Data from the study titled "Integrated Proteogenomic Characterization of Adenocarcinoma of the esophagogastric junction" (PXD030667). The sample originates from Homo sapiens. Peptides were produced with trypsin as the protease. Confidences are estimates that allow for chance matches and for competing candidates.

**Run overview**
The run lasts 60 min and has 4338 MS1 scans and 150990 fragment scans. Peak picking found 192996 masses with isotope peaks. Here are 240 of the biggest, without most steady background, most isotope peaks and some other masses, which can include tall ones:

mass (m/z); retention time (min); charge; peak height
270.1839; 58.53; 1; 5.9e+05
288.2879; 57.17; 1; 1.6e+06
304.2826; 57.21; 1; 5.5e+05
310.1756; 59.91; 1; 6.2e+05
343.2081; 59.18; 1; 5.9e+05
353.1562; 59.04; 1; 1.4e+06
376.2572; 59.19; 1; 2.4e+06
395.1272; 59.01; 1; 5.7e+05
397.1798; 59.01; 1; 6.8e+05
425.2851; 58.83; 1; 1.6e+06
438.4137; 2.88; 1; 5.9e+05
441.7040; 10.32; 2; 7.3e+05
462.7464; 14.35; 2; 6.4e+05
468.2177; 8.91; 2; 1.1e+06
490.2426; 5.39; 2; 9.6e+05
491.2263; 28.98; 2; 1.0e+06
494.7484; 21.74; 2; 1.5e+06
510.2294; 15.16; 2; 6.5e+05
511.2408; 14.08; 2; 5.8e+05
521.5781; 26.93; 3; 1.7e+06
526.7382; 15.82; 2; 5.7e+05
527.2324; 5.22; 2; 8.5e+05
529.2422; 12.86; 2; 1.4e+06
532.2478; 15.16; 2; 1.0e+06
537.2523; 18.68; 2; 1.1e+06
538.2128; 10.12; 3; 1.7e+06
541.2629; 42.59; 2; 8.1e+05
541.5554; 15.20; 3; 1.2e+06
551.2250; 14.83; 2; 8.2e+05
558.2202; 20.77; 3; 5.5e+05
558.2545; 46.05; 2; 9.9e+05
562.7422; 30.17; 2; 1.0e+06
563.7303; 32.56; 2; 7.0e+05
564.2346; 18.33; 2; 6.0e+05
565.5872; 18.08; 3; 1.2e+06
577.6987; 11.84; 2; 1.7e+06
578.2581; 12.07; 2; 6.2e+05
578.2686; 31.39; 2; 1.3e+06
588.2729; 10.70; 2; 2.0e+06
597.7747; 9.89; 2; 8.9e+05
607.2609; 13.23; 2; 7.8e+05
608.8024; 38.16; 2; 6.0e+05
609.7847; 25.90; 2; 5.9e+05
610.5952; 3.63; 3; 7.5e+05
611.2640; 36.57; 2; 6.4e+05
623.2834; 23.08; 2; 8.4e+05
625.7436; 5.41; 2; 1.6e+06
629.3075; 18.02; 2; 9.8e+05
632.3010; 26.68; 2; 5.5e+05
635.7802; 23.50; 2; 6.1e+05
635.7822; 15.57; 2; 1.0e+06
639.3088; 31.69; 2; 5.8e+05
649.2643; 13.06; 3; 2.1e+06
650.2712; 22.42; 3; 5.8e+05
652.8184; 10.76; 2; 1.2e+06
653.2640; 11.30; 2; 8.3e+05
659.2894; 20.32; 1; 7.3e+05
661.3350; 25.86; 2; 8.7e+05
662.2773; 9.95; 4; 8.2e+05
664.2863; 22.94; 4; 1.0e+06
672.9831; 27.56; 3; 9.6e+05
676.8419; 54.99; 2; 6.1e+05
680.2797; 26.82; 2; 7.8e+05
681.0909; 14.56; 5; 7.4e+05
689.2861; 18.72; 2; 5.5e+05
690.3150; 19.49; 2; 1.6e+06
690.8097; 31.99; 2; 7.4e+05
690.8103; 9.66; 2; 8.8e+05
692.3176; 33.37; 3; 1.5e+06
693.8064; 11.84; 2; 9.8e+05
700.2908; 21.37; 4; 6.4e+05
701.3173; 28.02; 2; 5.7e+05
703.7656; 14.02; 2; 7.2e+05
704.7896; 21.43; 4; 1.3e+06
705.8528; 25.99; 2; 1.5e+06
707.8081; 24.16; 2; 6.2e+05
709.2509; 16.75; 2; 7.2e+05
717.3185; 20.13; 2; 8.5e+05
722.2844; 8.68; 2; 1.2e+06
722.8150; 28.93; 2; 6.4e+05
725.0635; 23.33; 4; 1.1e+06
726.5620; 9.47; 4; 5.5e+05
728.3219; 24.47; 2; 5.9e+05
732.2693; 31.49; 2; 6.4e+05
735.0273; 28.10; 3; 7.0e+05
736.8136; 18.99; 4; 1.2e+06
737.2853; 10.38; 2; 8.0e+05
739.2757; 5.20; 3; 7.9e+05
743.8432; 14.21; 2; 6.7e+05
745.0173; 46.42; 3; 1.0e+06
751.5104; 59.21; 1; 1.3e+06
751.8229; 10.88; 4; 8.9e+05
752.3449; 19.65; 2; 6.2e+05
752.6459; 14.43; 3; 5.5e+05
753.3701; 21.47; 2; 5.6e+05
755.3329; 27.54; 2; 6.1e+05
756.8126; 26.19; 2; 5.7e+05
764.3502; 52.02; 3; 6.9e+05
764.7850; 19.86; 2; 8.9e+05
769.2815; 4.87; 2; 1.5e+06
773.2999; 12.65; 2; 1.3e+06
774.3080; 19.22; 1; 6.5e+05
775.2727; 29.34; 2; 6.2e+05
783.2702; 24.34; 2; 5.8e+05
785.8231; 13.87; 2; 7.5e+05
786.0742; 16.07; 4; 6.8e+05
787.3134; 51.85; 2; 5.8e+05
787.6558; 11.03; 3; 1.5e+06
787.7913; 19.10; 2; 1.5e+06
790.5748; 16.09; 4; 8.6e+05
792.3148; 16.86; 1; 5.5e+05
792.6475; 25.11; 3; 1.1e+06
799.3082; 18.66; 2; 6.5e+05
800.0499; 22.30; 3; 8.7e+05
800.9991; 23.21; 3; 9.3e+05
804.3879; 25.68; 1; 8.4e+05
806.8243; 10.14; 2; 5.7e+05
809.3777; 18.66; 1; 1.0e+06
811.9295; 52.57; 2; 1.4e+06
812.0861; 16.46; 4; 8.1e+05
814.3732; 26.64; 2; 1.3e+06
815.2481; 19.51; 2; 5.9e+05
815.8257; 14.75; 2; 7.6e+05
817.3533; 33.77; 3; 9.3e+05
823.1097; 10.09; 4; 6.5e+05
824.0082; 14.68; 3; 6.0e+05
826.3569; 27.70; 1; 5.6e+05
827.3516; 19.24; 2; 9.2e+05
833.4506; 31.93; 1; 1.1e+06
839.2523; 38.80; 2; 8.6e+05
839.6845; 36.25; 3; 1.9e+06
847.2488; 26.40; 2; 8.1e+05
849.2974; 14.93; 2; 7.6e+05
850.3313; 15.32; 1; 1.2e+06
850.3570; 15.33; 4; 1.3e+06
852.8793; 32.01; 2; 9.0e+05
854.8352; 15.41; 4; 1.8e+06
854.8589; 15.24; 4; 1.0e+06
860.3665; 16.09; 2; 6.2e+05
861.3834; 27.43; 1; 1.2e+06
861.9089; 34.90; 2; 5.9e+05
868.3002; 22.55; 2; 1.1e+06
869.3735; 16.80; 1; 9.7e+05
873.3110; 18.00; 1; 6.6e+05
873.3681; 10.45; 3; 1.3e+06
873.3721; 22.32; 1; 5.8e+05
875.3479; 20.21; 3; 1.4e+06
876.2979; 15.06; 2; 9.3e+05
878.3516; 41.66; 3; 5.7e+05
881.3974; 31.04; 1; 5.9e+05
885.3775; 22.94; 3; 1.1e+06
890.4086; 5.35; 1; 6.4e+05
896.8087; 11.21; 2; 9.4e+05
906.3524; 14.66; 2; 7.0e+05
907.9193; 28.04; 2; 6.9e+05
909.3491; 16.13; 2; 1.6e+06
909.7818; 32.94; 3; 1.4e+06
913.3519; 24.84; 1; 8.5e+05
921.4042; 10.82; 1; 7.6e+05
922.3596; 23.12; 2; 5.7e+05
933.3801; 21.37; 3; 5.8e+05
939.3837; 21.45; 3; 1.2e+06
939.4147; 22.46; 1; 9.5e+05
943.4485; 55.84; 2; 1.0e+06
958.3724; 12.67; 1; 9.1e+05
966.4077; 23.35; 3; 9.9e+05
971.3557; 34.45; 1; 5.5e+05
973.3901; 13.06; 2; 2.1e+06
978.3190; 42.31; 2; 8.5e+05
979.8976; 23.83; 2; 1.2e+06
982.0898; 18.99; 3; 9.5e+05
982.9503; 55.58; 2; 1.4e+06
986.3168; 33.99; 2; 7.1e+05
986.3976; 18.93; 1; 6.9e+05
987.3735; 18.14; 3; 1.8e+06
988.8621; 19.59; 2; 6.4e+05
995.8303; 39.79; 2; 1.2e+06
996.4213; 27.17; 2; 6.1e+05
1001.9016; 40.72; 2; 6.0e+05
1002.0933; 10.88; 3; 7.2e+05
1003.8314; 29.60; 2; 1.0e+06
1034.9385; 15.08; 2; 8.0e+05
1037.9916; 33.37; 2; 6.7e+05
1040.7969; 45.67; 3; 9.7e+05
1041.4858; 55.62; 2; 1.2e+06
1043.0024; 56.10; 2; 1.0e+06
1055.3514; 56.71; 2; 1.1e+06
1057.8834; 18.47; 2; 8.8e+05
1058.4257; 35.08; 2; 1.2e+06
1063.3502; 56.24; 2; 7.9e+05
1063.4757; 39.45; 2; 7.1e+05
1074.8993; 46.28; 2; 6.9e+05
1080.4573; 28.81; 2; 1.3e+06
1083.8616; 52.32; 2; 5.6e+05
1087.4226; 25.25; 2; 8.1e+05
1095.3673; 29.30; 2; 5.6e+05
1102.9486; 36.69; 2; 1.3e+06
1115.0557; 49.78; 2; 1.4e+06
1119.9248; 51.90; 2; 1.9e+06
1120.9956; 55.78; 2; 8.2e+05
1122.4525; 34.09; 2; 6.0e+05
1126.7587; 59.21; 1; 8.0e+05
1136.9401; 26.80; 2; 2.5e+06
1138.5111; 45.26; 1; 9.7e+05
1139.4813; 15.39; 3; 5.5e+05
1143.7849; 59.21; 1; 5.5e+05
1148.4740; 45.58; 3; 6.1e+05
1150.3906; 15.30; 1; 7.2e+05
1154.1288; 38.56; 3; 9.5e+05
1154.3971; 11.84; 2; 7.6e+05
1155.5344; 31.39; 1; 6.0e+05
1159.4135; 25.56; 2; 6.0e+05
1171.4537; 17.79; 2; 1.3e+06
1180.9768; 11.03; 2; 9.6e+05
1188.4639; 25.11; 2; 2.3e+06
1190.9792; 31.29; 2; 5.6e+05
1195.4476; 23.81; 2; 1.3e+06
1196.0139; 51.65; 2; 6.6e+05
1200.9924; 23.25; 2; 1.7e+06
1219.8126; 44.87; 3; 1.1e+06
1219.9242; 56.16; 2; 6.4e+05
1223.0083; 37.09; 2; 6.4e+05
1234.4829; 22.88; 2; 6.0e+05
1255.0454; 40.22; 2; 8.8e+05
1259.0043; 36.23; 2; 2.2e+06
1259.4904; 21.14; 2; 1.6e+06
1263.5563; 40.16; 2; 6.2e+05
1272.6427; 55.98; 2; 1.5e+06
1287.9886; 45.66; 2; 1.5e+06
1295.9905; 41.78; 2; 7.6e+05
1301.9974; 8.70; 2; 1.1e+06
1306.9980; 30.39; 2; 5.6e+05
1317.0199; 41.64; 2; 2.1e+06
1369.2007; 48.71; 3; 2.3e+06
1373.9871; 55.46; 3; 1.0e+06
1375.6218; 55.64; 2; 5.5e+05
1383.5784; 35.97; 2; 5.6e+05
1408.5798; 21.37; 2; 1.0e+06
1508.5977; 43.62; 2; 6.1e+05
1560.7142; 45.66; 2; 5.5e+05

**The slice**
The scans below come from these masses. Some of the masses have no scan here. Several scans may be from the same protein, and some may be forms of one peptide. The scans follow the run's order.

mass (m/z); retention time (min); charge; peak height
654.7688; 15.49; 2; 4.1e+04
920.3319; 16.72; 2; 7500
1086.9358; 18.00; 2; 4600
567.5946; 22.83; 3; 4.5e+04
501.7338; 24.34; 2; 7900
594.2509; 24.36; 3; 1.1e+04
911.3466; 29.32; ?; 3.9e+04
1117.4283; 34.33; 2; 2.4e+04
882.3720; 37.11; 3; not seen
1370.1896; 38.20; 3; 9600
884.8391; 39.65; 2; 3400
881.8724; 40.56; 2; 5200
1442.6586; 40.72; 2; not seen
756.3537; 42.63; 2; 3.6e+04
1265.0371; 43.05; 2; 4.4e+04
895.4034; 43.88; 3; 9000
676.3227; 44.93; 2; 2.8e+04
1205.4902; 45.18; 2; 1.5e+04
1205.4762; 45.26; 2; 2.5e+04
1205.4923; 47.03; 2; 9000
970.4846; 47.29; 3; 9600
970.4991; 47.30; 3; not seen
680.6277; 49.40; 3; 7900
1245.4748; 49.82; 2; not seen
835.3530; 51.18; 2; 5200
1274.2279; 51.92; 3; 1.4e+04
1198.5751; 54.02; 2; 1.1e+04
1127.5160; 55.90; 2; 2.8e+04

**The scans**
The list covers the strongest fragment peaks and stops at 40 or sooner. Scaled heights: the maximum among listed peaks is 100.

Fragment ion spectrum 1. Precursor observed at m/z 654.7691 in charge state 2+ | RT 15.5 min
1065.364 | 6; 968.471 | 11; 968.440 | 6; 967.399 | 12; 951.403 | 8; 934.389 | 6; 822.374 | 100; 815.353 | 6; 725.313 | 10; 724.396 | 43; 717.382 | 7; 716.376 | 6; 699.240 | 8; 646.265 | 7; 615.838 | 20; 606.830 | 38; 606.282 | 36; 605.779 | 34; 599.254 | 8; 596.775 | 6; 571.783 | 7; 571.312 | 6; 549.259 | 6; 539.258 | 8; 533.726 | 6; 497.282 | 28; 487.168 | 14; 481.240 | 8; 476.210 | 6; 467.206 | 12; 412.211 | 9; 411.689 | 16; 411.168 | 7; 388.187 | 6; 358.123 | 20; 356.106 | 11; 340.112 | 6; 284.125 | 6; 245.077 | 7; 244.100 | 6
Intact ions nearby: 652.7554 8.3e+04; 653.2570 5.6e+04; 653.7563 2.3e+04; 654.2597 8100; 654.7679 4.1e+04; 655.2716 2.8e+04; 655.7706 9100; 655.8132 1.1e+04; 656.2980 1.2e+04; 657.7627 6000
Fragment assignments: y3 +S(ph)PK (411.168), y4 +K (539.258), y6 +DA (725.313), y7 +P (822.374), y7++ (411.689), y8 +E (951.403), y8++ (476.210), y9++ +D (533.726), b3 +(ac)-AED (358.123), b4 +E (487.168), b6 +PD (699.240), b9 +AKS(ph) (1065.364), y7-H3PO4 (724.396), y8-NH3 (934.389), y8-H2O++ (467.206), y9-H3PO4 (968.471), y10-H3PO4++ (549.259), b3-H2O (340.112), b9-H3PO4 (967.399), p-H3PO4++ (605.779), p-NH3++ (646.265), internal ED (245.077), internal PDA (284.125), p-H3PO4++ iso1 (606.282)
Rank 1: (ac)-AEDEPDAKS(ph)PK (prob. 99%)

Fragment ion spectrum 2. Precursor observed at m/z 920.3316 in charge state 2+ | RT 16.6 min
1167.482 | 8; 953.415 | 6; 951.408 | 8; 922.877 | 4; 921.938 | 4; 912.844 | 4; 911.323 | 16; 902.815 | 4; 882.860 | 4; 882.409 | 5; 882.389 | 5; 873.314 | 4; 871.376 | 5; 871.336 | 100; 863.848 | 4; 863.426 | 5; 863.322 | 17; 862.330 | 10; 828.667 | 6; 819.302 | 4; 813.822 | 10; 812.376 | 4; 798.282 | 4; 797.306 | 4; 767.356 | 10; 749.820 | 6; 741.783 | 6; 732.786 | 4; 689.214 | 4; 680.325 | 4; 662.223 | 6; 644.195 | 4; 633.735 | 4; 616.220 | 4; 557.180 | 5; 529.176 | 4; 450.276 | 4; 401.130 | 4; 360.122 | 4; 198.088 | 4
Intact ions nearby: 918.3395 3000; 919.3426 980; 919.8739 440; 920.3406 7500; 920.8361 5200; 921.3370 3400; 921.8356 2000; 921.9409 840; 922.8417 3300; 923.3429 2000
Fragment assignments: y3 +RFK (450.276), y5 +DD (680.325), y6 +S (767.356), y7 +D (882.389), y13++ (798.282), b6 (662.223), y8-H3PO4 (951.408), y10-H3PO4 (1167.482), y14-H3PO4++ (813.822), b5-H2O (557.180), p-H3PO4++ (871.336), p-H2O++ (911.323)
Rank 1: DENSESES(ph)DSDDRFK (prob. 90%) or DENSES(ph)ESDSDDRFK (prob. 10%)
The doubt is over which residue is modified.

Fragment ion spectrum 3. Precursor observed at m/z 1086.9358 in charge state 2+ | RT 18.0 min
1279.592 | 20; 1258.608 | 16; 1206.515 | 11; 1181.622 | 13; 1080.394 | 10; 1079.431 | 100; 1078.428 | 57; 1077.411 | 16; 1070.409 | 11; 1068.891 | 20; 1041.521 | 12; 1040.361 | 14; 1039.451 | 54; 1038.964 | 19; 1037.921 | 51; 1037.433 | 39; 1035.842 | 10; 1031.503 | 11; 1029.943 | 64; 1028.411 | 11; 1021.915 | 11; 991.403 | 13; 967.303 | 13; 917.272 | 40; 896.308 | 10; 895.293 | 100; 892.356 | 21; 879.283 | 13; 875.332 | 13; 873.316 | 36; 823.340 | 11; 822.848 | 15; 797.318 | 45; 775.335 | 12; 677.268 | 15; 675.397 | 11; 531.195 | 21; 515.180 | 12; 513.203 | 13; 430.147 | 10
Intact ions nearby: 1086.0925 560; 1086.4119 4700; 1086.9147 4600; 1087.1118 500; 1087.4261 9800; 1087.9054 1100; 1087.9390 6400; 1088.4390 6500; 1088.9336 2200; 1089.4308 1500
Fragment assignments: y6 (675.397), b5 (531.195), y10-H3PO4 (1031.503), b5-H2O (513.203), p-NH3++ (1078.428)
Rank 1: QGDETPSTNNGS(ph)DDEKTGLK (prob. 25%) or QGDETPS(ph)TNNGSDDEKTGLK (prob. 15%) or QGDETPST(ph)NNGSDDEKTGLK (prob. 10%) or QGDETPSTNNGSDDEKT(ph)GLK (prob. 5%) or none of these (prob. 45%)
The doubt is over which residue is modified.

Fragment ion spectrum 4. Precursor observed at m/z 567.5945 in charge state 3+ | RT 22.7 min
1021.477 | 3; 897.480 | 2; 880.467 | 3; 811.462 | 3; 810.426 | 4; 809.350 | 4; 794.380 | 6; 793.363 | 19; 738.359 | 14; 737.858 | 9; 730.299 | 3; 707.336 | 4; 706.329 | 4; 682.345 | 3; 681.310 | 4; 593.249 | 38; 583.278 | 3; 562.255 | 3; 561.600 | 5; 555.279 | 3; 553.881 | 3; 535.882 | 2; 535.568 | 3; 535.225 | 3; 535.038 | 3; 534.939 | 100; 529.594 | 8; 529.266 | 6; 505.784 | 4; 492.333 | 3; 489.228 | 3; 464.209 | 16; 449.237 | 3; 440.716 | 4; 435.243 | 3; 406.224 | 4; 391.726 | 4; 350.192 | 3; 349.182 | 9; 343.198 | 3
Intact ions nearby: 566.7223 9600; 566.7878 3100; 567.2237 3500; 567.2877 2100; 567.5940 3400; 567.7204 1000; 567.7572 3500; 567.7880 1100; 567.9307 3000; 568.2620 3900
Fragment assignments: y3 +SSR (349.182), y4 +D (464.209), y5 +E (593.249), y6 +L (706.329), y7 +S (793.363), y9 +EV (1021.477), y12++ +S(ph)RD (730.299), b6 (809.350), y12-H3PO4++ (681.310), y13-H3PO4++ (737.858), b7-H3PO4 (810.426), b8-H3PO4 (897.480), b8-H3PO4++ (449.237), b8-H2O++ (489.228), b9-H3PO4++ (505.784), p-H3PO4+++ (534.939), p-H2O+++ (561.600), y13-H3PO4++ iso1 (738.359)
Rank 1: KIS(ph)RDEVSLEDSSR (prob. 99%)

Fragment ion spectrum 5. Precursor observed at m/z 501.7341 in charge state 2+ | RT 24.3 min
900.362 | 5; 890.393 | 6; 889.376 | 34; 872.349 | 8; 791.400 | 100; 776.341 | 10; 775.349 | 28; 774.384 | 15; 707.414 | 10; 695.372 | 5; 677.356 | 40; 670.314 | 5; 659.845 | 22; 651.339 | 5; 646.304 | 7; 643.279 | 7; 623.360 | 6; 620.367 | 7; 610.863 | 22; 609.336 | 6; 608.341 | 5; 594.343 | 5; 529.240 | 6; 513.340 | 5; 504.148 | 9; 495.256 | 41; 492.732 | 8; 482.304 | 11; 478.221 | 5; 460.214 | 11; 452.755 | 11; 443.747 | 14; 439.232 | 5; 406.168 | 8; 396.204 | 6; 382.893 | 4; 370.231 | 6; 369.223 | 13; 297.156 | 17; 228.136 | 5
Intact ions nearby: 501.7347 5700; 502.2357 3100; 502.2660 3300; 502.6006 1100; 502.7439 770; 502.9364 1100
Fragment assignments: y4 (495.256), y5 +I (608.341), y6 +S(ph) (775.349), y7 +N (889.376), b2 +IN (228.136), y4-NH3 (478.221), y6-H3PO4 (677.356), y7-H3PO4 (791.400), y7-NH3 (872.349), y7-H3PO4++ (396.204), b3-H3PO4 (297.156), p-H3PO4++ (452.755), p-H2O++ (492.732)
Rank 1: INS(ph)IYNAK (prob. 98%)

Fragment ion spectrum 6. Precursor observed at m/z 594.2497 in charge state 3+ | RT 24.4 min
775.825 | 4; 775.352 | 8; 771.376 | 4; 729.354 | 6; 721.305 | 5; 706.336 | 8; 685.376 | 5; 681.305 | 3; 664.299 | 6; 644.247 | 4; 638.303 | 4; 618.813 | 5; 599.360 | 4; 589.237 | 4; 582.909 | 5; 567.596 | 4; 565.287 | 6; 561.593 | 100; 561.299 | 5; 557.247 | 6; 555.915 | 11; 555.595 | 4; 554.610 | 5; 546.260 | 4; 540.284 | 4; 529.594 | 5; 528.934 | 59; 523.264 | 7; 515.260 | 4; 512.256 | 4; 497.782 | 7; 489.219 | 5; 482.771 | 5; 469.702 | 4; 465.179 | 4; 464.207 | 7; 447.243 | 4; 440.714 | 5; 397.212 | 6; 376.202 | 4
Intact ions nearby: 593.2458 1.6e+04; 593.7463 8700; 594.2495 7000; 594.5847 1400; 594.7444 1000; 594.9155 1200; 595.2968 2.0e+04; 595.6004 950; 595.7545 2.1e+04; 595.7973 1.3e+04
Fragment assignments: y4 (464.207), y6 +LE (706.336), b4 (565.287), y7-H3PO4 (775.352), y12-H3PO4++ (721.305), b8-H3PO4++ (489.219), p-H3PO4+++ (561.593)
Rank 1: KIS(ph)RDEVS(ph)LEDSSR (prob. 90%)

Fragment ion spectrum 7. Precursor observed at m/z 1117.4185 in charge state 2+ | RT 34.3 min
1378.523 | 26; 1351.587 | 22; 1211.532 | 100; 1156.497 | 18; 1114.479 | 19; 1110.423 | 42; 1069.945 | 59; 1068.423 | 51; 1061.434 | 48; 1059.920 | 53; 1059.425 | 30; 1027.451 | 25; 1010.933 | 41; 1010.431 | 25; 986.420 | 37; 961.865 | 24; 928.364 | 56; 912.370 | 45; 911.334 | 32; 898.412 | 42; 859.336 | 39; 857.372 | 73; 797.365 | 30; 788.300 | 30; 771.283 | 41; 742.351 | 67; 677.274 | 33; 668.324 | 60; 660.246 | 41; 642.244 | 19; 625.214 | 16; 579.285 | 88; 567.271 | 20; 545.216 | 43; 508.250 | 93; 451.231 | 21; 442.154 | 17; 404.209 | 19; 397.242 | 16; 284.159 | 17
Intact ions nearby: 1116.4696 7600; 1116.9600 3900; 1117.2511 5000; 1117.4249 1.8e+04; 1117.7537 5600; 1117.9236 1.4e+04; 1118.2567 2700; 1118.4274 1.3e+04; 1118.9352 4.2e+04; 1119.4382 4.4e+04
Fragment assignments: y3 +QEK (404.209), y4 +Y (567.271), y5 +T (668.324), y6 +E (797.365), y7 +T (898.412), y8 +E (1027.451), y9 +E (1156.497), y8-NH3 (1010.431), b3-H3PO4 (284.159), b4-H3PO4 (397.242), p-H3PO4++ (1068.423)
Rank 1: LTS(ph)IGS(ph)DEDEETETYQEK (prob. 75%) or LT(ph)SIGS(ph)DEDEETETYQEK (prob. 20%)
The doubt is over which residue is modified.

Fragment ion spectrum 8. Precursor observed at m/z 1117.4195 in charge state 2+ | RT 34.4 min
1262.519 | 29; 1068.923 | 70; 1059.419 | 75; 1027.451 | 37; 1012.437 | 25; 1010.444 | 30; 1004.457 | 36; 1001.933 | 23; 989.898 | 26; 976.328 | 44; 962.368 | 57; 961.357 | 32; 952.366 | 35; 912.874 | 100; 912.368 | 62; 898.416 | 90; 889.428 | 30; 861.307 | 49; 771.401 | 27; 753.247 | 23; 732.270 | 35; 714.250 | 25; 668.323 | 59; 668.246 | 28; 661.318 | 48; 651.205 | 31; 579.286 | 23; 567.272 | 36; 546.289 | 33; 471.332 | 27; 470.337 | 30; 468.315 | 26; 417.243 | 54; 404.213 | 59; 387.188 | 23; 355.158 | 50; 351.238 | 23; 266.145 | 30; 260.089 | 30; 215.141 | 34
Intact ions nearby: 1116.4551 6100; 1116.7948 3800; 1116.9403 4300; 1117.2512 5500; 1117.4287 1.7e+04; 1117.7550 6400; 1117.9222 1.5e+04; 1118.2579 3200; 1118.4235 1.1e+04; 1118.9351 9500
Fragment assignments: y3 +QEK (404.213), y4 +Y (567.272), y5 +T (668.323), y7 +TE (898.416), y8 +E (1027.451), b2 +LT (215.141), y3-NH3 (387.188), y8-NH3 (1010.444), y14-H2O++ (861.307), y16-H3PO4++ (961.357)
Rank 1: LTS(ph)IGS(ph)DEDEETETYQEK (prob. 85%) or none of these (prob. 15%)

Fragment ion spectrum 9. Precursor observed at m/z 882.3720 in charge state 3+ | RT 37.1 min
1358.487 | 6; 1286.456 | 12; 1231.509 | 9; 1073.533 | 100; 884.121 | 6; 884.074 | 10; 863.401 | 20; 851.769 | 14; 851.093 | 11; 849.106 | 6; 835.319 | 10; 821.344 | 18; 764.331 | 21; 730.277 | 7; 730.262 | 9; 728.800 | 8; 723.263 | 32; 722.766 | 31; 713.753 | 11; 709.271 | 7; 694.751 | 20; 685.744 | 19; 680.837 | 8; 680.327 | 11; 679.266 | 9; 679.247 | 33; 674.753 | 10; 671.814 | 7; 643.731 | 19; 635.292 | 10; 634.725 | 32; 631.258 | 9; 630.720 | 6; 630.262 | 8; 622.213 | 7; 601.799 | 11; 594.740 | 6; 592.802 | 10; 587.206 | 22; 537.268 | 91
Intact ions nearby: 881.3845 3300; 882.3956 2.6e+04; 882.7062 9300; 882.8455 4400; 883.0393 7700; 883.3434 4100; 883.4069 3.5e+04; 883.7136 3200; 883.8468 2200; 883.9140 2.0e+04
Fragment assignments: y5 (635.292), y6 +E (764.331), y7 +V (863.401), y9 +PI (1073.533), y9++ (537.268), y12++ +ASQ (680.327), b11 (1286.456), b11++ (643.731), b12++ +A (679.247), b13++ +S (722.766), b15++ +QP (835.319), y12-NH3++ (671.814), b11-H3PO4++ (594.740), b11-H2O++ (634.725), b12-H3PO4++ (630.262), b13-H2O++ (713.753), b13++ iso1 (723.263)
Rank 1: (ac)-AAPEEHDS(ph)PTEASQPIVEEEETK (prob. 90%)

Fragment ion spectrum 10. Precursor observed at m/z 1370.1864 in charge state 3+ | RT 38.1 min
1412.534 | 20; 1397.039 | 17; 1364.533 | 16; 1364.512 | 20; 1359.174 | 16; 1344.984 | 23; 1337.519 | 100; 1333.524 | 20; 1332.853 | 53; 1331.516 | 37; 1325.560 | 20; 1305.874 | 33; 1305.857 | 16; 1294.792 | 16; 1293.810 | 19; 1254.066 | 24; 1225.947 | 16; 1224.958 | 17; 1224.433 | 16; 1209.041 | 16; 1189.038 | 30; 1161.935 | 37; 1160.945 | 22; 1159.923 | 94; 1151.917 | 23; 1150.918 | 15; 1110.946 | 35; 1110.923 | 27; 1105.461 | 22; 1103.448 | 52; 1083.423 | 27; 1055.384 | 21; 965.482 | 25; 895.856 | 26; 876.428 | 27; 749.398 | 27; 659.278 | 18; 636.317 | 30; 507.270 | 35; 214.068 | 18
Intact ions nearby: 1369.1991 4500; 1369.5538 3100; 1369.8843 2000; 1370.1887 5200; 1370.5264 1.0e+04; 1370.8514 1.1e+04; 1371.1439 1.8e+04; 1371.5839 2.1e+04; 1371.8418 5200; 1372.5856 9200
Fragment assignments: none made
Rank 1: unidentified

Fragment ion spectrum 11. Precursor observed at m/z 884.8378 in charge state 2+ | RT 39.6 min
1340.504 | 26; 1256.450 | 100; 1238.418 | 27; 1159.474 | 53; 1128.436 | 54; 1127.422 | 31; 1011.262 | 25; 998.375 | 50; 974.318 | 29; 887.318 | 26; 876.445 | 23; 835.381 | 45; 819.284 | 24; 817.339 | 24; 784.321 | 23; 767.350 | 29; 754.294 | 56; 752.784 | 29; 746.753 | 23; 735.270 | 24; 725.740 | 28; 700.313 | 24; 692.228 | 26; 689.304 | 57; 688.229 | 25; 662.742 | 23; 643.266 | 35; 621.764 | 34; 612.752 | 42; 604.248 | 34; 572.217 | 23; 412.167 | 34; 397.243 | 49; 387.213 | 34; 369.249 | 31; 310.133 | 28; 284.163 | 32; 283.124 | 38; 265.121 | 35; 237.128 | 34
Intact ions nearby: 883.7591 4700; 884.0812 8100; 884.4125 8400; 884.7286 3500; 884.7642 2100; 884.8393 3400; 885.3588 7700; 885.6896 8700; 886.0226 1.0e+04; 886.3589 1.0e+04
Fragment assignments: y2 +TY (283.124), y3 +E (412.167), b7 (754.294), b9 +ED (998.375), b10 +E (1127.422), b11 +E (1256.450), y2-H2O (265.121), b3-H3PO4 (284.163), b4-H3PO4 (397.243), b11-H2O (1238.418)
Rank 1: LTS(ph)IGSDEDEETETY (prob. 55%) or LTSIGS(ph)DEDEETETY (prob. 25%) or LT(ph)SIGSDEDEETETY (prob. 15%)
The doubt is over which residue is modified.

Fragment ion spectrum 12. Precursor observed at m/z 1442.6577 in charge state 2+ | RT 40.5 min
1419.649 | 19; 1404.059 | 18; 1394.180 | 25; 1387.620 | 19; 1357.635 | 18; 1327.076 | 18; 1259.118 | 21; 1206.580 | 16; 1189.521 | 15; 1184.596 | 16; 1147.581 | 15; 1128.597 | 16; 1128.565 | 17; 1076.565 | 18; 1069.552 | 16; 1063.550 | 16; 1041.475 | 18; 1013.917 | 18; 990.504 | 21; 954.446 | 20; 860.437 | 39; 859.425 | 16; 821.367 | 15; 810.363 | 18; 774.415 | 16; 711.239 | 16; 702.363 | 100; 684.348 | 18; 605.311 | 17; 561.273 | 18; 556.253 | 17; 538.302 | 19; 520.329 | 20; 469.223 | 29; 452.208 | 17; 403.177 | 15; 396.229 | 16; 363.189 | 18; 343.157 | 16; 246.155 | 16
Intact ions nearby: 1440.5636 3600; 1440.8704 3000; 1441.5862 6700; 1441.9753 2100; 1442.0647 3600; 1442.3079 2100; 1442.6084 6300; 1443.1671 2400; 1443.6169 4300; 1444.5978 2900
Fragment assignments: y3 +ESK (363.189), y5 +EL (605.311), y6 +P (702.363), y8 +SA (860.437), y12 (1184.596), y6-H2O (684.348), b9-H3PO4 (954.446)
Rank 1: S(ph)EEETSPLVTHQNPAGPVASAPELESK (prob. 50%) or SEEETS(ph)PLVTHQNPAGPVASAPELESK (prob. 5%) or none of these (prob. 45%)
The doubt is over which residue is modified.

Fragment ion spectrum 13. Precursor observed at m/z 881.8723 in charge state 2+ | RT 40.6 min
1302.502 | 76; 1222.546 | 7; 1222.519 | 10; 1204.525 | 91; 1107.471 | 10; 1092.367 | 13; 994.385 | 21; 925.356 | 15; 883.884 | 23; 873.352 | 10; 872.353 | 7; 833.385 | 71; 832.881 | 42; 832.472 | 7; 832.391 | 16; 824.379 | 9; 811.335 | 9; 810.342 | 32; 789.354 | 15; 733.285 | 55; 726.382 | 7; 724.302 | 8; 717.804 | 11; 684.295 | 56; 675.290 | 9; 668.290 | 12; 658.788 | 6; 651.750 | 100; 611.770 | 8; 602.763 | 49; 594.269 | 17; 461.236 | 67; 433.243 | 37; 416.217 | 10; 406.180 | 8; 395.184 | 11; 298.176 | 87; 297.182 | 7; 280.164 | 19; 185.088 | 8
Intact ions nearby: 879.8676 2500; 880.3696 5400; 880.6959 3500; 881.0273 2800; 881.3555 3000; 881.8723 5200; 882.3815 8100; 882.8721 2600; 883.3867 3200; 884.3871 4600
Fragment assignments: y3 +AC(cam)R (406.180), y5 +TS (594.269), y7 +SE (810.342), y8 +D (925.356), y9 +S(ph) (1092.367), y11 +PL (1302.502), y11++ (651.750), y12++ +Y (733.285), b3 +SPI (298.176), b4 +Y (461.236), y9-H3PO4 (994.385), y10-H3PO4 (1107.471), y11-H3PO4 (1204.525), y11-H3PO4++ (602.763), y12-H3PO4++ (684.295), y14-H3PO4++ (789.354), b3-H2O (280.164), a4 (433.243), p-H3PO4++ (832.881), p-NH3++ (873.352), p-H3PO4++ iso1 (833.385)
Rank 1: SPIYPLS(ph)DSETSAC(cam)R (prob. 99%)

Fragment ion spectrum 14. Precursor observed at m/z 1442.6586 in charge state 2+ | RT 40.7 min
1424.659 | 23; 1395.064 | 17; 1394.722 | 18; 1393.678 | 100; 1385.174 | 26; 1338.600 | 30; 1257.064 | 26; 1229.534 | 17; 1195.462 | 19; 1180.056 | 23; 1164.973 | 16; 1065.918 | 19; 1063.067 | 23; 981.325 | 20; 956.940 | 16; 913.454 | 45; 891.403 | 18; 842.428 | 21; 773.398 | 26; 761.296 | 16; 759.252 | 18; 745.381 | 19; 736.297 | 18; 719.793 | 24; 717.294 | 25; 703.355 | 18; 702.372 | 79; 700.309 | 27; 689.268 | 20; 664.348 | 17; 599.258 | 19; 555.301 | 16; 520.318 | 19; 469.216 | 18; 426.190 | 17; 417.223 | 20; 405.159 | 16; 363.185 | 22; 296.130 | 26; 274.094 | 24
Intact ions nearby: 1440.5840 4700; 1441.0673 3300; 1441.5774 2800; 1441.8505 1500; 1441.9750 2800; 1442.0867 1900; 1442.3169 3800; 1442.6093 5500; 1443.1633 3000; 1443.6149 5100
Fragment assignments: y3 +ESK (363.185), y6 +PEL (702.372), y7 +A (773.398), y18++ (956.940), b12 (1338.600), y8-H3PO4 (842.428), y9-H3PO4 (913.454), p-H3PO4++ (1393.678)
Rank 1: SEEETSPLVTHQNPAGPVAS(ph)APELESK (prob. 90%)

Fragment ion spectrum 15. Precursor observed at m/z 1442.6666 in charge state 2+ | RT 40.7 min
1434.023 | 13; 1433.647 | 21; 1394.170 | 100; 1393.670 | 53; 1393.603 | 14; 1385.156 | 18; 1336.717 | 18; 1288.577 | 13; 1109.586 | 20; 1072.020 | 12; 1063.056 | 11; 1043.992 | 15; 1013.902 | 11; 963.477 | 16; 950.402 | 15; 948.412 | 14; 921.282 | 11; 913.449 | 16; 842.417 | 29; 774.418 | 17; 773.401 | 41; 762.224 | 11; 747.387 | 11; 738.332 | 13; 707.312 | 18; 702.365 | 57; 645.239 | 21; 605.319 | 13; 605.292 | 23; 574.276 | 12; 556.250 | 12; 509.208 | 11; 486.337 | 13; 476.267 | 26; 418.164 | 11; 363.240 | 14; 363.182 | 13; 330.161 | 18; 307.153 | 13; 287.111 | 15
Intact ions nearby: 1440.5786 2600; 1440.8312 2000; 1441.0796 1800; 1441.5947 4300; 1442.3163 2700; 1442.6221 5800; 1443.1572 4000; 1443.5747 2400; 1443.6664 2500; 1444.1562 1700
Same precursor as scan 14 and at about the same time. Shared peaks include scan 14's y3, y6 and y7.
Fragment assignments: y3 +ESK (363.182), y4 +L (476.267), y5 +E (605.319), y6 +P (702.365), y7 +A (773.401), y8-H3PO4 (842.417), y9-H3PO4 (913.449), y11-H3PO4 (1109.586), y18-NH3++ (948.412), b6-H2O (645.239), p-H3PO4++ (1393.670), p-H2O++ (1433.647), p-H3PO4++ iso1 (1394.170)
Rank 1: SEEETSPLVTHQNPAGPVAS(ph)APELESK (prob. 85%) or none of these (prob. 15%)

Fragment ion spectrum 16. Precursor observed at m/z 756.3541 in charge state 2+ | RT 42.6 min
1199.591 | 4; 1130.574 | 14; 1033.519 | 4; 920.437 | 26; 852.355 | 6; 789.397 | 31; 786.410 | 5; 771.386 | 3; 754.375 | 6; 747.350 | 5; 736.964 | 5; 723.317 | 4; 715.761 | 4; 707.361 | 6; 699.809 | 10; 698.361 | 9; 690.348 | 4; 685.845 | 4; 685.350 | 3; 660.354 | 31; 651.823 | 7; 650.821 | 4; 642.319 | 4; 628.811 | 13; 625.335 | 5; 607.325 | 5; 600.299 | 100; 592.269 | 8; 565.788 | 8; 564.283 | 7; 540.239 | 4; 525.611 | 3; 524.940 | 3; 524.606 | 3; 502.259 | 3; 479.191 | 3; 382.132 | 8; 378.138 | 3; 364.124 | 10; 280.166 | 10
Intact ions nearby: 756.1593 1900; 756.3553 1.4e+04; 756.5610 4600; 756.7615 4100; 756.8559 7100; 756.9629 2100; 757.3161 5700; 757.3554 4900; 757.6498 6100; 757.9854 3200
Fragment assignments: y6 (660.354), y7 +E (789.397), y8 +M (920.437), y9 +L (1033.519), y10 +P (1130.574), y10++ (565.788), y12++ +TS(ph) (699.809), b3 +ITS(ph) (382.132), b4 +P (479.191), b5 +L (592.269), b6 +M (723.317), b7 +E (852.355), y7-H2O (771.386), y11-H3PO4 (1199.591), y11-H3PO4++ (600.299), y12-H3PO4++ (650.821), b3-H2O (364.124), b6-H3PO4 (625.335), b7-H3PO4 (754.375), p-H3PO4++ (707.361), p-H2O++ (747.350)
Rank 1: ITS(ph)PLMEPSSIEK (prob. 98%)

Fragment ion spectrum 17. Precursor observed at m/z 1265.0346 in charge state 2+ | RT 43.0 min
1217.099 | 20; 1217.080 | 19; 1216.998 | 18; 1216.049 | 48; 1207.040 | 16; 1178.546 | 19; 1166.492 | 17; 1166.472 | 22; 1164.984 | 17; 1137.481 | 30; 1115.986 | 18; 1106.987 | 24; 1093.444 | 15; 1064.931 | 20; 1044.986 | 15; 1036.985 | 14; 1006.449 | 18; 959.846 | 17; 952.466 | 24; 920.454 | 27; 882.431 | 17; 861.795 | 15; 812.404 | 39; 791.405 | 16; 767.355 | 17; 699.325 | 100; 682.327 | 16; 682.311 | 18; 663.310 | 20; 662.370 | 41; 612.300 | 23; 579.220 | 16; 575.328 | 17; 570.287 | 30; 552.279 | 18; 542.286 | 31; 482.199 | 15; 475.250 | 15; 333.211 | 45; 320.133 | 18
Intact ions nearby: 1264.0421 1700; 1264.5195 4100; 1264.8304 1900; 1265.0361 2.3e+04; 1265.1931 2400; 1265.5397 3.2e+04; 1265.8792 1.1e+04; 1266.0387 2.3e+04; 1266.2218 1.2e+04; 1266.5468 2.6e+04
Fragment assignments: y3 +VSK (333.211), y6 +SEL (662.370), y7 +E (791.405), y8 +E (920.454), y10 +EE (1178.546), y22++ (1164.984), b7 (570.287), b8 +E (699.325), b9 +L (812.404), y22-H3PO4++ (1115.986), b7-H2O (552.279), b11-H3PO4 (952.466), p-H3PO4++ (1216.049)
Rank 1: LSGSGPAELS(ph)AGEDEEEESELVSK (prob. 90%)

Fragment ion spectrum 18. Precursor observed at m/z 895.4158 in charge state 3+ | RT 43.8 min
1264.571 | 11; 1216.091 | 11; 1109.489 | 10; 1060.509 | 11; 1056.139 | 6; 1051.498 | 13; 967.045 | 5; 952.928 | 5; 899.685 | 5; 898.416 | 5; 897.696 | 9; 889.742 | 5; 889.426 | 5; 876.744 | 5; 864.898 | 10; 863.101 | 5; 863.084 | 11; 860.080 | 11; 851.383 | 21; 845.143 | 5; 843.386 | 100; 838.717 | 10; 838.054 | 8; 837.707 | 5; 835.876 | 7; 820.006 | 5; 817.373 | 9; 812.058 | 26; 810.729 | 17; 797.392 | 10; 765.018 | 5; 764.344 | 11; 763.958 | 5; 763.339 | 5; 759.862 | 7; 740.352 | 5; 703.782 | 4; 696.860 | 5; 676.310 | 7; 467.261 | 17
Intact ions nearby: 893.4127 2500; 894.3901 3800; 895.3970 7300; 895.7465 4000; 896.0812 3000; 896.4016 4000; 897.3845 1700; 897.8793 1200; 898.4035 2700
Fragment assignments: y7 (764.344), y8 +S (851.383), y10 +SL (1051.498), y13++ +GQD (676.310), y14++ +K (740.352), y20++ (1109.489), y23++ +PNV (1264.571), y23+++ (843.386), b5 (467.261), b14++ (759.862), b15++ +D (817.373), y20-H3PO4++ (1060.509), p-H2O+++ (889.426), p-NH3+++ (889.742)
Rank 1: GVPNVIS(ph)EDTLKGQDSLSTDTGQSR (prob. 65%) or GVPNVISEDT(ph)LKGQDSLSTDTGQSR (prob. 25%)
The doubt is over which residue is modified.

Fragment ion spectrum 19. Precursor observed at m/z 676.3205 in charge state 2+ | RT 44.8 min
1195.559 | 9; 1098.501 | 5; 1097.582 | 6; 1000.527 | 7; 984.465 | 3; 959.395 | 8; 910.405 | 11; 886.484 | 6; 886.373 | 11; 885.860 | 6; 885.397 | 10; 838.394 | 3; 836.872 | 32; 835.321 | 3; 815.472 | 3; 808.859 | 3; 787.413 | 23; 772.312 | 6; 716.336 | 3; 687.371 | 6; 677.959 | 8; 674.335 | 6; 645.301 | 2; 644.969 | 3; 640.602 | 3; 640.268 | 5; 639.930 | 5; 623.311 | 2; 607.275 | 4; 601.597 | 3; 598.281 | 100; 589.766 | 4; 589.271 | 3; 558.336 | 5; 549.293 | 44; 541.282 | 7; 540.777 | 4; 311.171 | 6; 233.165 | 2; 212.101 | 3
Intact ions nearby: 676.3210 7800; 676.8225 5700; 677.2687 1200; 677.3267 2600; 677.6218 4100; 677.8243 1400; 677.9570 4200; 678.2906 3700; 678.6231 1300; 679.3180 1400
Fragment assignments: y6 (772.312), y7 +I (885.397), y8 +V (984.465), y9 +N (1098.501), y10 +P (1195.559), y10++ (598.281), y6-H3PO4 (674.335), y7-H3PO4 (787.413), y8-H3PO4 (886.484), y9-H3PO4 (1000.527), y10-H3PO4 (1097.582), y10-H3PO4++ (549.293), y10-NH3++ (589.766), internal PN (212.101), internal VPN (311.171)
Rank 1: GVPNVIS(ph)EDTLK (prob. 70%) or GVPNVISEDT(ph)LK (prob. 20%)
The doubt is over which residue is modified.

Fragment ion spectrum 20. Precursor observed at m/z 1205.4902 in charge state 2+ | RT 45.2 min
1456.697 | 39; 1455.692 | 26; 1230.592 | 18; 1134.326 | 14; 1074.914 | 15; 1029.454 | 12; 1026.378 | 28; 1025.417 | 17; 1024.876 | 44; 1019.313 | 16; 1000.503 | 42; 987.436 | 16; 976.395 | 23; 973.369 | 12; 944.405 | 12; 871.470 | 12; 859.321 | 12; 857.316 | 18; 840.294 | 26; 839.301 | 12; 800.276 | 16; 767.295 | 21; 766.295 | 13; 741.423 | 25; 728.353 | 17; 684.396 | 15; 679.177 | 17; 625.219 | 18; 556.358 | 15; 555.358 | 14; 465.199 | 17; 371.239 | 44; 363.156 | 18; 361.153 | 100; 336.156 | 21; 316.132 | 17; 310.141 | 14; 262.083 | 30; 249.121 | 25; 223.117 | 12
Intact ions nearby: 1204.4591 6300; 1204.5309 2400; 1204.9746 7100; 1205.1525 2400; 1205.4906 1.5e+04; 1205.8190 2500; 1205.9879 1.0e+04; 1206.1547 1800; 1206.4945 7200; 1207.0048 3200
Fragment assignments: y3 +PVR (371.239), y5 +AL (555.358), y6 +E (684.396), y7 +G (741.423), y13 (1455.692), y13++ (728.353), b2 +TF (249.121), b3 +S (336.156), b4 +E (465.199), b5 +C(cam) (625.219), b7-H3PO4 (857.316), y13 iso1 (1456.697)
Rank 1: TFSEC(cam)S(ph)YPETEEEGEALPVR (prob. 80%) or TFSEC(cam)SY(ph)PETEEEGEALPVR (prob. 5%)
The doubt is over which residue is modified.

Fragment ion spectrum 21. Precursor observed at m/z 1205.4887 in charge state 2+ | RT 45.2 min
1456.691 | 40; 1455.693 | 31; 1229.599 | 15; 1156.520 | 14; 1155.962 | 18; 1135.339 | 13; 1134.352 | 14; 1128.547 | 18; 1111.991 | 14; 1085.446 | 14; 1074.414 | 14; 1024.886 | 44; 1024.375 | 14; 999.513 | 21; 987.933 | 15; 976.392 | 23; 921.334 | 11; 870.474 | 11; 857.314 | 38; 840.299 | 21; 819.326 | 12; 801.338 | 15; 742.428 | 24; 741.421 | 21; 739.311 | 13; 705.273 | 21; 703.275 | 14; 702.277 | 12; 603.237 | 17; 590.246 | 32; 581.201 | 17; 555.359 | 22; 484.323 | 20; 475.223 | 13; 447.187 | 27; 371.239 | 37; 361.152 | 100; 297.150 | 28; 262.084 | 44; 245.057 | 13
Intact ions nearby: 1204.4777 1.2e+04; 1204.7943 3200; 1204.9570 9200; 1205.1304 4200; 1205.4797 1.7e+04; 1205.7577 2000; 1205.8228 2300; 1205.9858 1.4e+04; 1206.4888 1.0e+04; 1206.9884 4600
Fragment assignments: y3 +PVR (371.239), y4 +L (484.323), y5 +A (555.359), y7 +GE (741.421), y8 +E (870.474), y9 +E (999.513), y10 +E (1128.547), y11 +T (1229.599), y13 +PE (1455.693), b4-H2O (447.187), b7-H3PO4 (857.314), y13 iso1 (1456.691)
Rank 1: TFSEC(cam)S(ph)YPETEEEGEALPVR (prob. 35%) or T(ph)FSEC(cam)SYPETEEEGEALPVR (prob. 35%) or TFS(ph)EC(cam)SYPETEEEGEALPVR (prob. 15%)
The doubt is over which residue is modified.

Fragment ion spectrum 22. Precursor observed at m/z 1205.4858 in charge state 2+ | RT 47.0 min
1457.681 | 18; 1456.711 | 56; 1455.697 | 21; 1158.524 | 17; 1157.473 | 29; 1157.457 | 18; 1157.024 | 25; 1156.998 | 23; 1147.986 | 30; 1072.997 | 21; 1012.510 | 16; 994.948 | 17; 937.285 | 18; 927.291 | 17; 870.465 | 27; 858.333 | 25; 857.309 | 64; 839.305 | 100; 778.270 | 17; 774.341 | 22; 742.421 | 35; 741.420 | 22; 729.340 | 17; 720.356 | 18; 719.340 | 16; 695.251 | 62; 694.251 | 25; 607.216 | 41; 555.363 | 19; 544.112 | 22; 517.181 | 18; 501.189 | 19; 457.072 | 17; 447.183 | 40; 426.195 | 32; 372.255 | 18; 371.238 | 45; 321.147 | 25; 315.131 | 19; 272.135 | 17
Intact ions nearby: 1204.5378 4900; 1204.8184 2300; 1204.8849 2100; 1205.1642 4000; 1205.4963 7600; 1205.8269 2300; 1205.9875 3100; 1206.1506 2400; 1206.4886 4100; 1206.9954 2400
Fragment assignments: y3 +PVR (371.238), y5 +AL (555.363), y7 +GE (741.420), y8 +E (870.465), y13 (1455.697), y13-H2O++ (719.340), b4-H3PO4 (447.183), b5-H3PO4 (607.216), b6-H3PO4 (694.251), b7-H3PO4 (857.309), b7-H2O (937.285)
Rank 1: T(ph)FSEC(cam)SYPETEEEGEALPVR (prob. 65%) or TFS(ph)EC(cam)SYPETEEEGEALPVR (prob. 15%) or TFSEC(cam)S(ph)YPETEEEGEALPVR (prob. 5%)
The doubt is over which residue is modified.

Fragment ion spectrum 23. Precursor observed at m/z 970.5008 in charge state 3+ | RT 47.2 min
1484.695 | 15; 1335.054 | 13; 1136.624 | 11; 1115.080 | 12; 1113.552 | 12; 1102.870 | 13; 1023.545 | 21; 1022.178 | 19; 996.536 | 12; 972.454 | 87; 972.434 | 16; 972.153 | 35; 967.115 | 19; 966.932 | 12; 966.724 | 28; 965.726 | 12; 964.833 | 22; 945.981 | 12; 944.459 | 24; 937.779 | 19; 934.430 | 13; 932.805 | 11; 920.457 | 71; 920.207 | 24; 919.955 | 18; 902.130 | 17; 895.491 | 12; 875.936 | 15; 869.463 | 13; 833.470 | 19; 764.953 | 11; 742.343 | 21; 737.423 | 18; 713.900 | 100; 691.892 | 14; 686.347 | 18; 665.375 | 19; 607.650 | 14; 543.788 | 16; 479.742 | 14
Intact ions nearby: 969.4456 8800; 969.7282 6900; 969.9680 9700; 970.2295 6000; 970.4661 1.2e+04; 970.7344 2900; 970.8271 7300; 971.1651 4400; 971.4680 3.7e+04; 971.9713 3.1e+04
Fragment assignments: none made
Rank 1: no peptide assigned

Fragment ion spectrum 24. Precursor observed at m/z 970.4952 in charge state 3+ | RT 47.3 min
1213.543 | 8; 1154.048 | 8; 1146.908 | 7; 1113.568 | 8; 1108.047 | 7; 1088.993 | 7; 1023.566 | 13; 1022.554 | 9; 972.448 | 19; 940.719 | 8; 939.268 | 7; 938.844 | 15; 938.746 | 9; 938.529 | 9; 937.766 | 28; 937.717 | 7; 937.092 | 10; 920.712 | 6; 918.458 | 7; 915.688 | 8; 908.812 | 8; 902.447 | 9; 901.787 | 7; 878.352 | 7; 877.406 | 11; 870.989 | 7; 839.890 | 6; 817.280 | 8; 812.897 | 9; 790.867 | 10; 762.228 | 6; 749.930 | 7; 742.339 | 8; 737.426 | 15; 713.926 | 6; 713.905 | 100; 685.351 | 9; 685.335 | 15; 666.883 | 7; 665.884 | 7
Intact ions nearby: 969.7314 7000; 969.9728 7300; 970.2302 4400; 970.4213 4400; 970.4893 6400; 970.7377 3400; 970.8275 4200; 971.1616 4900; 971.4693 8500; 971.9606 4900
Fragment assignments: none made
Rank 1: none found

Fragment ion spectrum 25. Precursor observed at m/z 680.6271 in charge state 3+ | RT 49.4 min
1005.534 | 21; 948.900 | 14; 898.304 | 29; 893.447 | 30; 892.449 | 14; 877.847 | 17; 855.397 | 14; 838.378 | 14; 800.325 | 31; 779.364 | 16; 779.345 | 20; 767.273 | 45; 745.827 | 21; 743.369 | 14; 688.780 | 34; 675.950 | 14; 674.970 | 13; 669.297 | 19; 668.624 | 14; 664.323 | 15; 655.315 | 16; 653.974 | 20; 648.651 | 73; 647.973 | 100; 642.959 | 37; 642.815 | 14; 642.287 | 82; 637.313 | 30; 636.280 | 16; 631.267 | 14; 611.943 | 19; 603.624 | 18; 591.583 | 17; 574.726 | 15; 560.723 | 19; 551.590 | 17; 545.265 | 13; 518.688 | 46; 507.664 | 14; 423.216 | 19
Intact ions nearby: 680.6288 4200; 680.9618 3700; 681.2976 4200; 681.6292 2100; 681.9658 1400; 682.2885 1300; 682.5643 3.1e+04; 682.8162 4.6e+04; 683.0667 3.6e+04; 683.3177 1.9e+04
Fragment assignments: y6 (664.323), y7 +D (779.364), y8 +L (892.449), y9 +L (1005.534), y11++ +MH (637.313), y16+++ (642.287), b6 (767.273), b7 +M (898.304), b9++ +HL (574.726), b10++ +L (631.267), b11++ +D (688.780), b6-H3PO4 (669.297), b7-H3PO4 (800.325), p-H3PO4+++ (647.973), p-NH3+++ (674.970)
Rank 1: DVRNS(ph)DMHLLDLESMGK (prob. 90%)

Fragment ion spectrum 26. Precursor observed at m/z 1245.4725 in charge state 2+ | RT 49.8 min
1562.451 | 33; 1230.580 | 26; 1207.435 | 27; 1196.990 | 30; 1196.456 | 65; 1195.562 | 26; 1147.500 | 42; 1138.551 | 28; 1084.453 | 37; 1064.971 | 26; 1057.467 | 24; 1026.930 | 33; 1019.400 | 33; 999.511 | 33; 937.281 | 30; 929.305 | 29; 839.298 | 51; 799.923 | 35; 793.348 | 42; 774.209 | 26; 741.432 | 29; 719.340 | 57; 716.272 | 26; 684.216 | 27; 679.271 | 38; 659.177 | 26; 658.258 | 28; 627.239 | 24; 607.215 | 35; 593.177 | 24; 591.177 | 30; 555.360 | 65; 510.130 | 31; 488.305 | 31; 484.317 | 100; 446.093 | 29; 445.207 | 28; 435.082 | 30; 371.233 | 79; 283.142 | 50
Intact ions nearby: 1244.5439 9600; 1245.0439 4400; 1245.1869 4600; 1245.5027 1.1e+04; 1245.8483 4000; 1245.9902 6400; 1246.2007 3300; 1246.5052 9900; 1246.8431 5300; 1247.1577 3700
Fragment assignments: y3 +PVR (371.233), y4 +L (484.317), y5 +A (555.360), y7 +GE (741.432), y9 +EE (999.511), y13-H3PO4++ (719.340), b5-H3PO4 (607.215), b6-H2O (774.209), b7-H2O (937.281)
Rank 1: T(ph)FSEC(cam)SYPET(ph)EEEGEALPVR (prob. 40%) or T(ph)FSEC(cam)S(ph)YPETEEEGEALPVR (prob. 30%) or TFS(ph)EC(cam)SYPET(ph)EEEGEALPVR (prob. 10%) or TFS(ph)EC(cam)S(ph)YPETEEEGEALPVR (prob. 5%) or none of these (prob. 15%)
The doubt is over which residue is modified.

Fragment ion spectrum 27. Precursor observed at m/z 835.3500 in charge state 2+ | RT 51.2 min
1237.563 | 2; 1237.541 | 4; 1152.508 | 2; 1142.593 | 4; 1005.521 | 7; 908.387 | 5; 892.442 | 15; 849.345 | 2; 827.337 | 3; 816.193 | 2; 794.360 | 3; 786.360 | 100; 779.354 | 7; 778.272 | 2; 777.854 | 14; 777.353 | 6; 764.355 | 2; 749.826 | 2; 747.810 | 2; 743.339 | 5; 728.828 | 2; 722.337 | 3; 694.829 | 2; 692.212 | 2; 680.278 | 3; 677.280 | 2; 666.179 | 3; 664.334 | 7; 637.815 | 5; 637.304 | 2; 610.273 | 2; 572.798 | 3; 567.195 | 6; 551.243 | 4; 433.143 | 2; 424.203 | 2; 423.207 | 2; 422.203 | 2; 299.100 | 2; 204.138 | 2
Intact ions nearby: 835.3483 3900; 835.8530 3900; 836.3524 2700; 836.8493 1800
Relative to scan 25, this peptide measures about 370.17 Da lighter. Recurring here: scan 25's y6, y7, y8 and y9.
Fragment assignments: y2 +GK (204.138), y4 +SM (422.203), y5 +E (551.243), y6 +L (664.334), y7 +D (779.354), y8 +L (892.442), y9 +L (1005.521), y10 +H (1142.593), y12++ +DM (694.829), b6 (778.272), b3-H3PO4 (299.100), b5-H3PO4 (567.195), b6-H3PO4 (680.278), b8-H3PO4 (908.387), b11-H3PO4 (1237.541), p-H3PO4++ (786.360)
Rank 1: NS(ph)DMHLLDLESMGK (prob. 99%)

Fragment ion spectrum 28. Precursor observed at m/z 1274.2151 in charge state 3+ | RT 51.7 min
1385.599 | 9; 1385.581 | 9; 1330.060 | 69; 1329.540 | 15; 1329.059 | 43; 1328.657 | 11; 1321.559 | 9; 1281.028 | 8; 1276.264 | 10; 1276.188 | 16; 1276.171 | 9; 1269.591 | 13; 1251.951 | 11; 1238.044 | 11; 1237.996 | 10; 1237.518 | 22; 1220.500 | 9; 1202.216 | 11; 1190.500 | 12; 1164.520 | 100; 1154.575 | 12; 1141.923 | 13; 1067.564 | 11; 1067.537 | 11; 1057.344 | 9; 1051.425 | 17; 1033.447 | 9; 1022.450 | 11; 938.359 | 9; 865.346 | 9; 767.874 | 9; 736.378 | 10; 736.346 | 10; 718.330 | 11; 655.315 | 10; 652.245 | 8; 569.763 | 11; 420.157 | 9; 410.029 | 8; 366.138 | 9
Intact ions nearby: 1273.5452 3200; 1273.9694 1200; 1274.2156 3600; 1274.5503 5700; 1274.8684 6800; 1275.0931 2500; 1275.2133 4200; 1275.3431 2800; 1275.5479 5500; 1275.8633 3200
Fragment assignments: y8 (736.346), y25++ (1329.059), y26++ +I (1385.599), b8 (865.346), b10 +SV (1051.425), b11 +I (1164.520), y8-H2O (718.330), b10-H2O (1033.447)
Rank 1: LPQSGS(ph)QSSVIPSPPEDDEEEDNDEPLLSGSGDVSK (prob. 20%) or LPQS(ph)GSQSSVIPSPPEDDEEEDNDEPLLSGSGDVSK (prob. 20%) or LPQSGSQS(ph)SVIPSPPEDDEEEDNDEPLLSGSGDVSK (prob. 15%) or none of these (prob. 45%)
The doubt is over which residue is modified.

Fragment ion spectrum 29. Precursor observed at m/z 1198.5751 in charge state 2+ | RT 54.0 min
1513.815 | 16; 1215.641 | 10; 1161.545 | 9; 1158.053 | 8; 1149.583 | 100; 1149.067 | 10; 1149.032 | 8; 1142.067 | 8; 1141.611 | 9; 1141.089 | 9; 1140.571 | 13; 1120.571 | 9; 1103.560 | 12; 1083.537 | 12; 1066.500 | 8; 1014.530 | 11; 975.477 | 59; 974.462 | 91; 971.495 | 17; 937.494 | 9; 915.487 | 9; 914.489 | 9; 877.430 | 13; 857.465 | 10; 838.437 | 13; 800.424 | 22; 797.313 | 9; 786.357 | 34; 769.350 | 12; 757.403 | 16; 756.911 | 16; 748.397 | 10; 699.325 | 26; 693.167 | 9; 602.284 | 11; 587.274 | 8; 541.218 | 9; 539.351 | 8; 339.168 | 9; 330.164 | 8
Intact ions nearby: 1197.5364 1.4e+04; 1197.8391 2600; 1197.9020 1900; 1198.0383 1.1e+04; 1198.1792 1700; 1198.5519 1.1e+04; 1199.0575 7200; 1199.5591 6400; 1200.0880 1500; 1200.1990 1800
Fragment assignments: y6 (602.284), y9 +PFQ (974.462), y11 +LK (1215.641), y14++ +PSL (756.911), y15++ +S (800.424), y18++ +DNL (971.495), b7 (797.313), y14-NH3++ (748.397), b7-H3PO4 (699.325), b8-H3PO4 (786.357), b11-H3PO4 (1083.537), p-H3PO4++ (1149.583), internal PSLLK (539.351)
Rank 1: S(ph)VSTDNLSPSLLKPFQEGPSGR (prob. 65%) or SVS(ph)TDNLSPSLLKPFQEGPSGR (prob. 15%) or SVST(ph)DNLSPSLLKPFQEGPSGR (prob. 10%)
The doubt is over which residue is modified.

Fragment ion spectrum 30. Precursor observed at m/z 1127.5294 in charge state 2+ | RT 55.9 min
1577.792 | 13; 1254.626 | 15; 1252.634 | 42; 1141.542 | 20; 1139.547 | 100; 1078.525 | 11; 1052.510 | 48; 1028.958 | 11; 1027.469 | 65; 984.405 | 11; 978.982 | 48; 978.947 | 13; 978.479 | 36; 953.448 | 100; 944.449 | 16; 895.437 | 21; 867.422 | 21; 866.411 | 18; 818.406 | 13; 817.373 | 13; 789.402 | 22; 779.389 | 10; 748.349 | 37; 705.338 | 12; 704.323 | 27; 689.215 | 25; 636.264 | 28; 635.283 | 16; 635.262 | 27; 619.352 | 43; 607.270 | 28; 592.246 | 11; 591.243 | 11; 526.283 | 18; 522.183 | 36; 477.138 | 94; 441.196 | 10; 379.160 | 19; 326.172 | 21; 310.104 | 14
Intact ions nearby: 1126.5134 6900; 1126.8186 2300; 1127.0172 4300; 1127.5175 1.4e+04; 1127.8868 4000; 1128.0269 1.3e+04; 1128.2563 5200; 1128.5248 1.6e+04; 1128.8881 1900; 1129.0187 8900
Fragment assignments: y5 (619.352), y6 +C(cam) (779.389), y7 +S (866.411), y8 +S (953.448), y9 +V (1052.510), y10 +S (1139.547), y11 +L (1252.634), y14 +PDI (1577.792), y14++ (789.402), y16++ +PD (895.437), y17++ +S(ph) (978.947), y18++ +P (1027.469), y18-H3PO4++ (978.479), b9-H2O (984.405), p-H3PO4++ (1078.525), internal PDI (326.172), internal DPDI (441.196), internal PS(ph)PD (477.138), internal PDILS (526.283), internal PS(ph)PDPD (689.215), y18-H3PO4++ iso1 (978.982)
Rank 1: SLPS(ph)PDPDILSVSSC(cam)PALYR (prob. 99%)

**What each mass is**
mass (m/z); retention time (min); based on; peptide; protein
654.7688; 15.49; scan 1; (ac)-AEDEPDAKS(ph)PK; RFX5
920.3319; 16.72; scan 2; DENSESES(ph)DSDDRFK (site uncertain); DENND2B
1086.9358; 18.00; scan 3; QGDETPSTNNGS(ph)DDEKTGLK (only a guess); RABGAP1, if the peptide is right
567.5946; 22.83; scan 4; KIS(ph)RDEVSLEDSSR; STIM2
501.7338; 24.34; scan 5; INS(ph)IYNAK; DENND2B
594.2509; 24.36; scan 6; KIS(ph)RDEVS(ph)LEDSSR; STIM2
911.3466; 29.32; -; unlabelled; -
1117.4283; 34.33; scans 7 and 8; LTS(ph)IGS(ph)DEDEETETYQEK; SLC12A6
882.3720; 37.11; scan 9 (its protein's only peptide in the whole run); (ac)-AAPEEHDS(ph)PTEASQPIVEEEETK; DDX47 (rests on one peptide)
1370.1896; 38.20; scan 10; unlabelled; -
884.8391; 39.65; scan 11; LTS(ph)IGSDEDEETETY (site uncertain); SLC12A6
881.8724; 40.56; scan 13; SPIYPLS(ph)DSETSAC(cam)R; DENND2B
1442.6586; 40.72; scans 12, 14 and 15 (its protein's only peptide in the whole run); SEEETSPLVTHQNPAGPVAS(ph)APELESK; SLC1A4 (rests on one peptide)
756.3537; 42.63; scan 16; ITS(ph)PLMEPSSIEK; PSMA5
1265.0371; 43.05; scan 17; LSGSGPAELS(ph)AGEDEEEESELVSK; ARHGAP9
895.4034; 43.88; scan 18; GVPNVIS(ph)EDTLKGQDSLSTDTGQSR (site uncertain); FHIP2A
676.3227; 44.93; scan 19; GVPNVIS(ph)EDTLK (site uncertain); FHIP2A
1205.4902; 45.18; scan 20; TFSEC(cam)S(ph)YPETEEEGEALPVR (site uncertain); DENND2B
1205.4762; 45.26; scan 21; TFSEC(cam)S(ph)YPETEEEGEALPVR (site uncertain); DENND2B
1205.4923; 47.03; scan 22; T(ph)FSEC(cam)SYPETEEEGEALPVR (site uncertain); DENND2B
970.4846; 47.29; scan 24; unlabelled; -
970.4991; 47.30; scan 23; unlabelled; -
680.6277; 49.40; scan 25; DVRNS(ph)DMHLLDLESMGK; RABGAP1
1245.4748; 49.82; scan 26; T(ph)FSEC(cam)SYPET(ph)EEEGEALPVR (site uncertain); DENND2B
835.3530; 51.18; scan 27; NS(ph)DMHLLDLESMGK; RABGAP1
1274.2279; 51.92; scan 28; LPQSGS(ph)QSSVIPSPPEDDEEEDNDEPLLSGSGDVSK (only a guess); RABGAP1, if the peptide is right
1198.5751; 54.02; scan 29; S(ph)VSTDNLSPSLLKPFQEGPSGR (site uncertain); ARHGAP9
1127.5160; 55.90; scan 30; SLPS(ph)PDPDILSVSSC(cam)PALYR; STIM2

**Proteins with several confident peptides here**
- Scans 2, 5, 13, 20, 21, 22 and 26: 4 peptides of DENN domain-containing protein 2B (DENND2B, P78524). These scans cover residues 42-56, 231-250, 620-627 and 648-662 of its 1137 residues.
- Scans 4, 6 and 30: 2 peptides of Stromal interaction molecule 2 (STIM2, Q9P246). These scans cover residues 553-572 and 624-637 of its 746 residues.
- Scans 7, 8 and 11: 2 peptides of Solute carrier family 12 member 6 (SLC12A6, Q9UHW9). These scans cover residues 1027-1044 of its 1150 residues.
- Scans 17 and 29: 2 peptides of Rho GTPase-activating protein 9 (ARHGAP9, Q9BRR9). These scans cover residues 142-163 and 466-489 of its 750 residues.
- Scans 18 and 19: 2 peptides of FHF complex subunit HOOK interacting protein 2A (FHIP2A, Q5W0V3). These scans cover residues 184-208 of its 765 residues.
- Scans 25 and 27: 2 peptides of Rab GTPase-activating protein 1 (RABGAP1, Q9Y3P9). These scans cover residues 356-372 of its 1069 residues. Scans 3 and 28 may belong here too.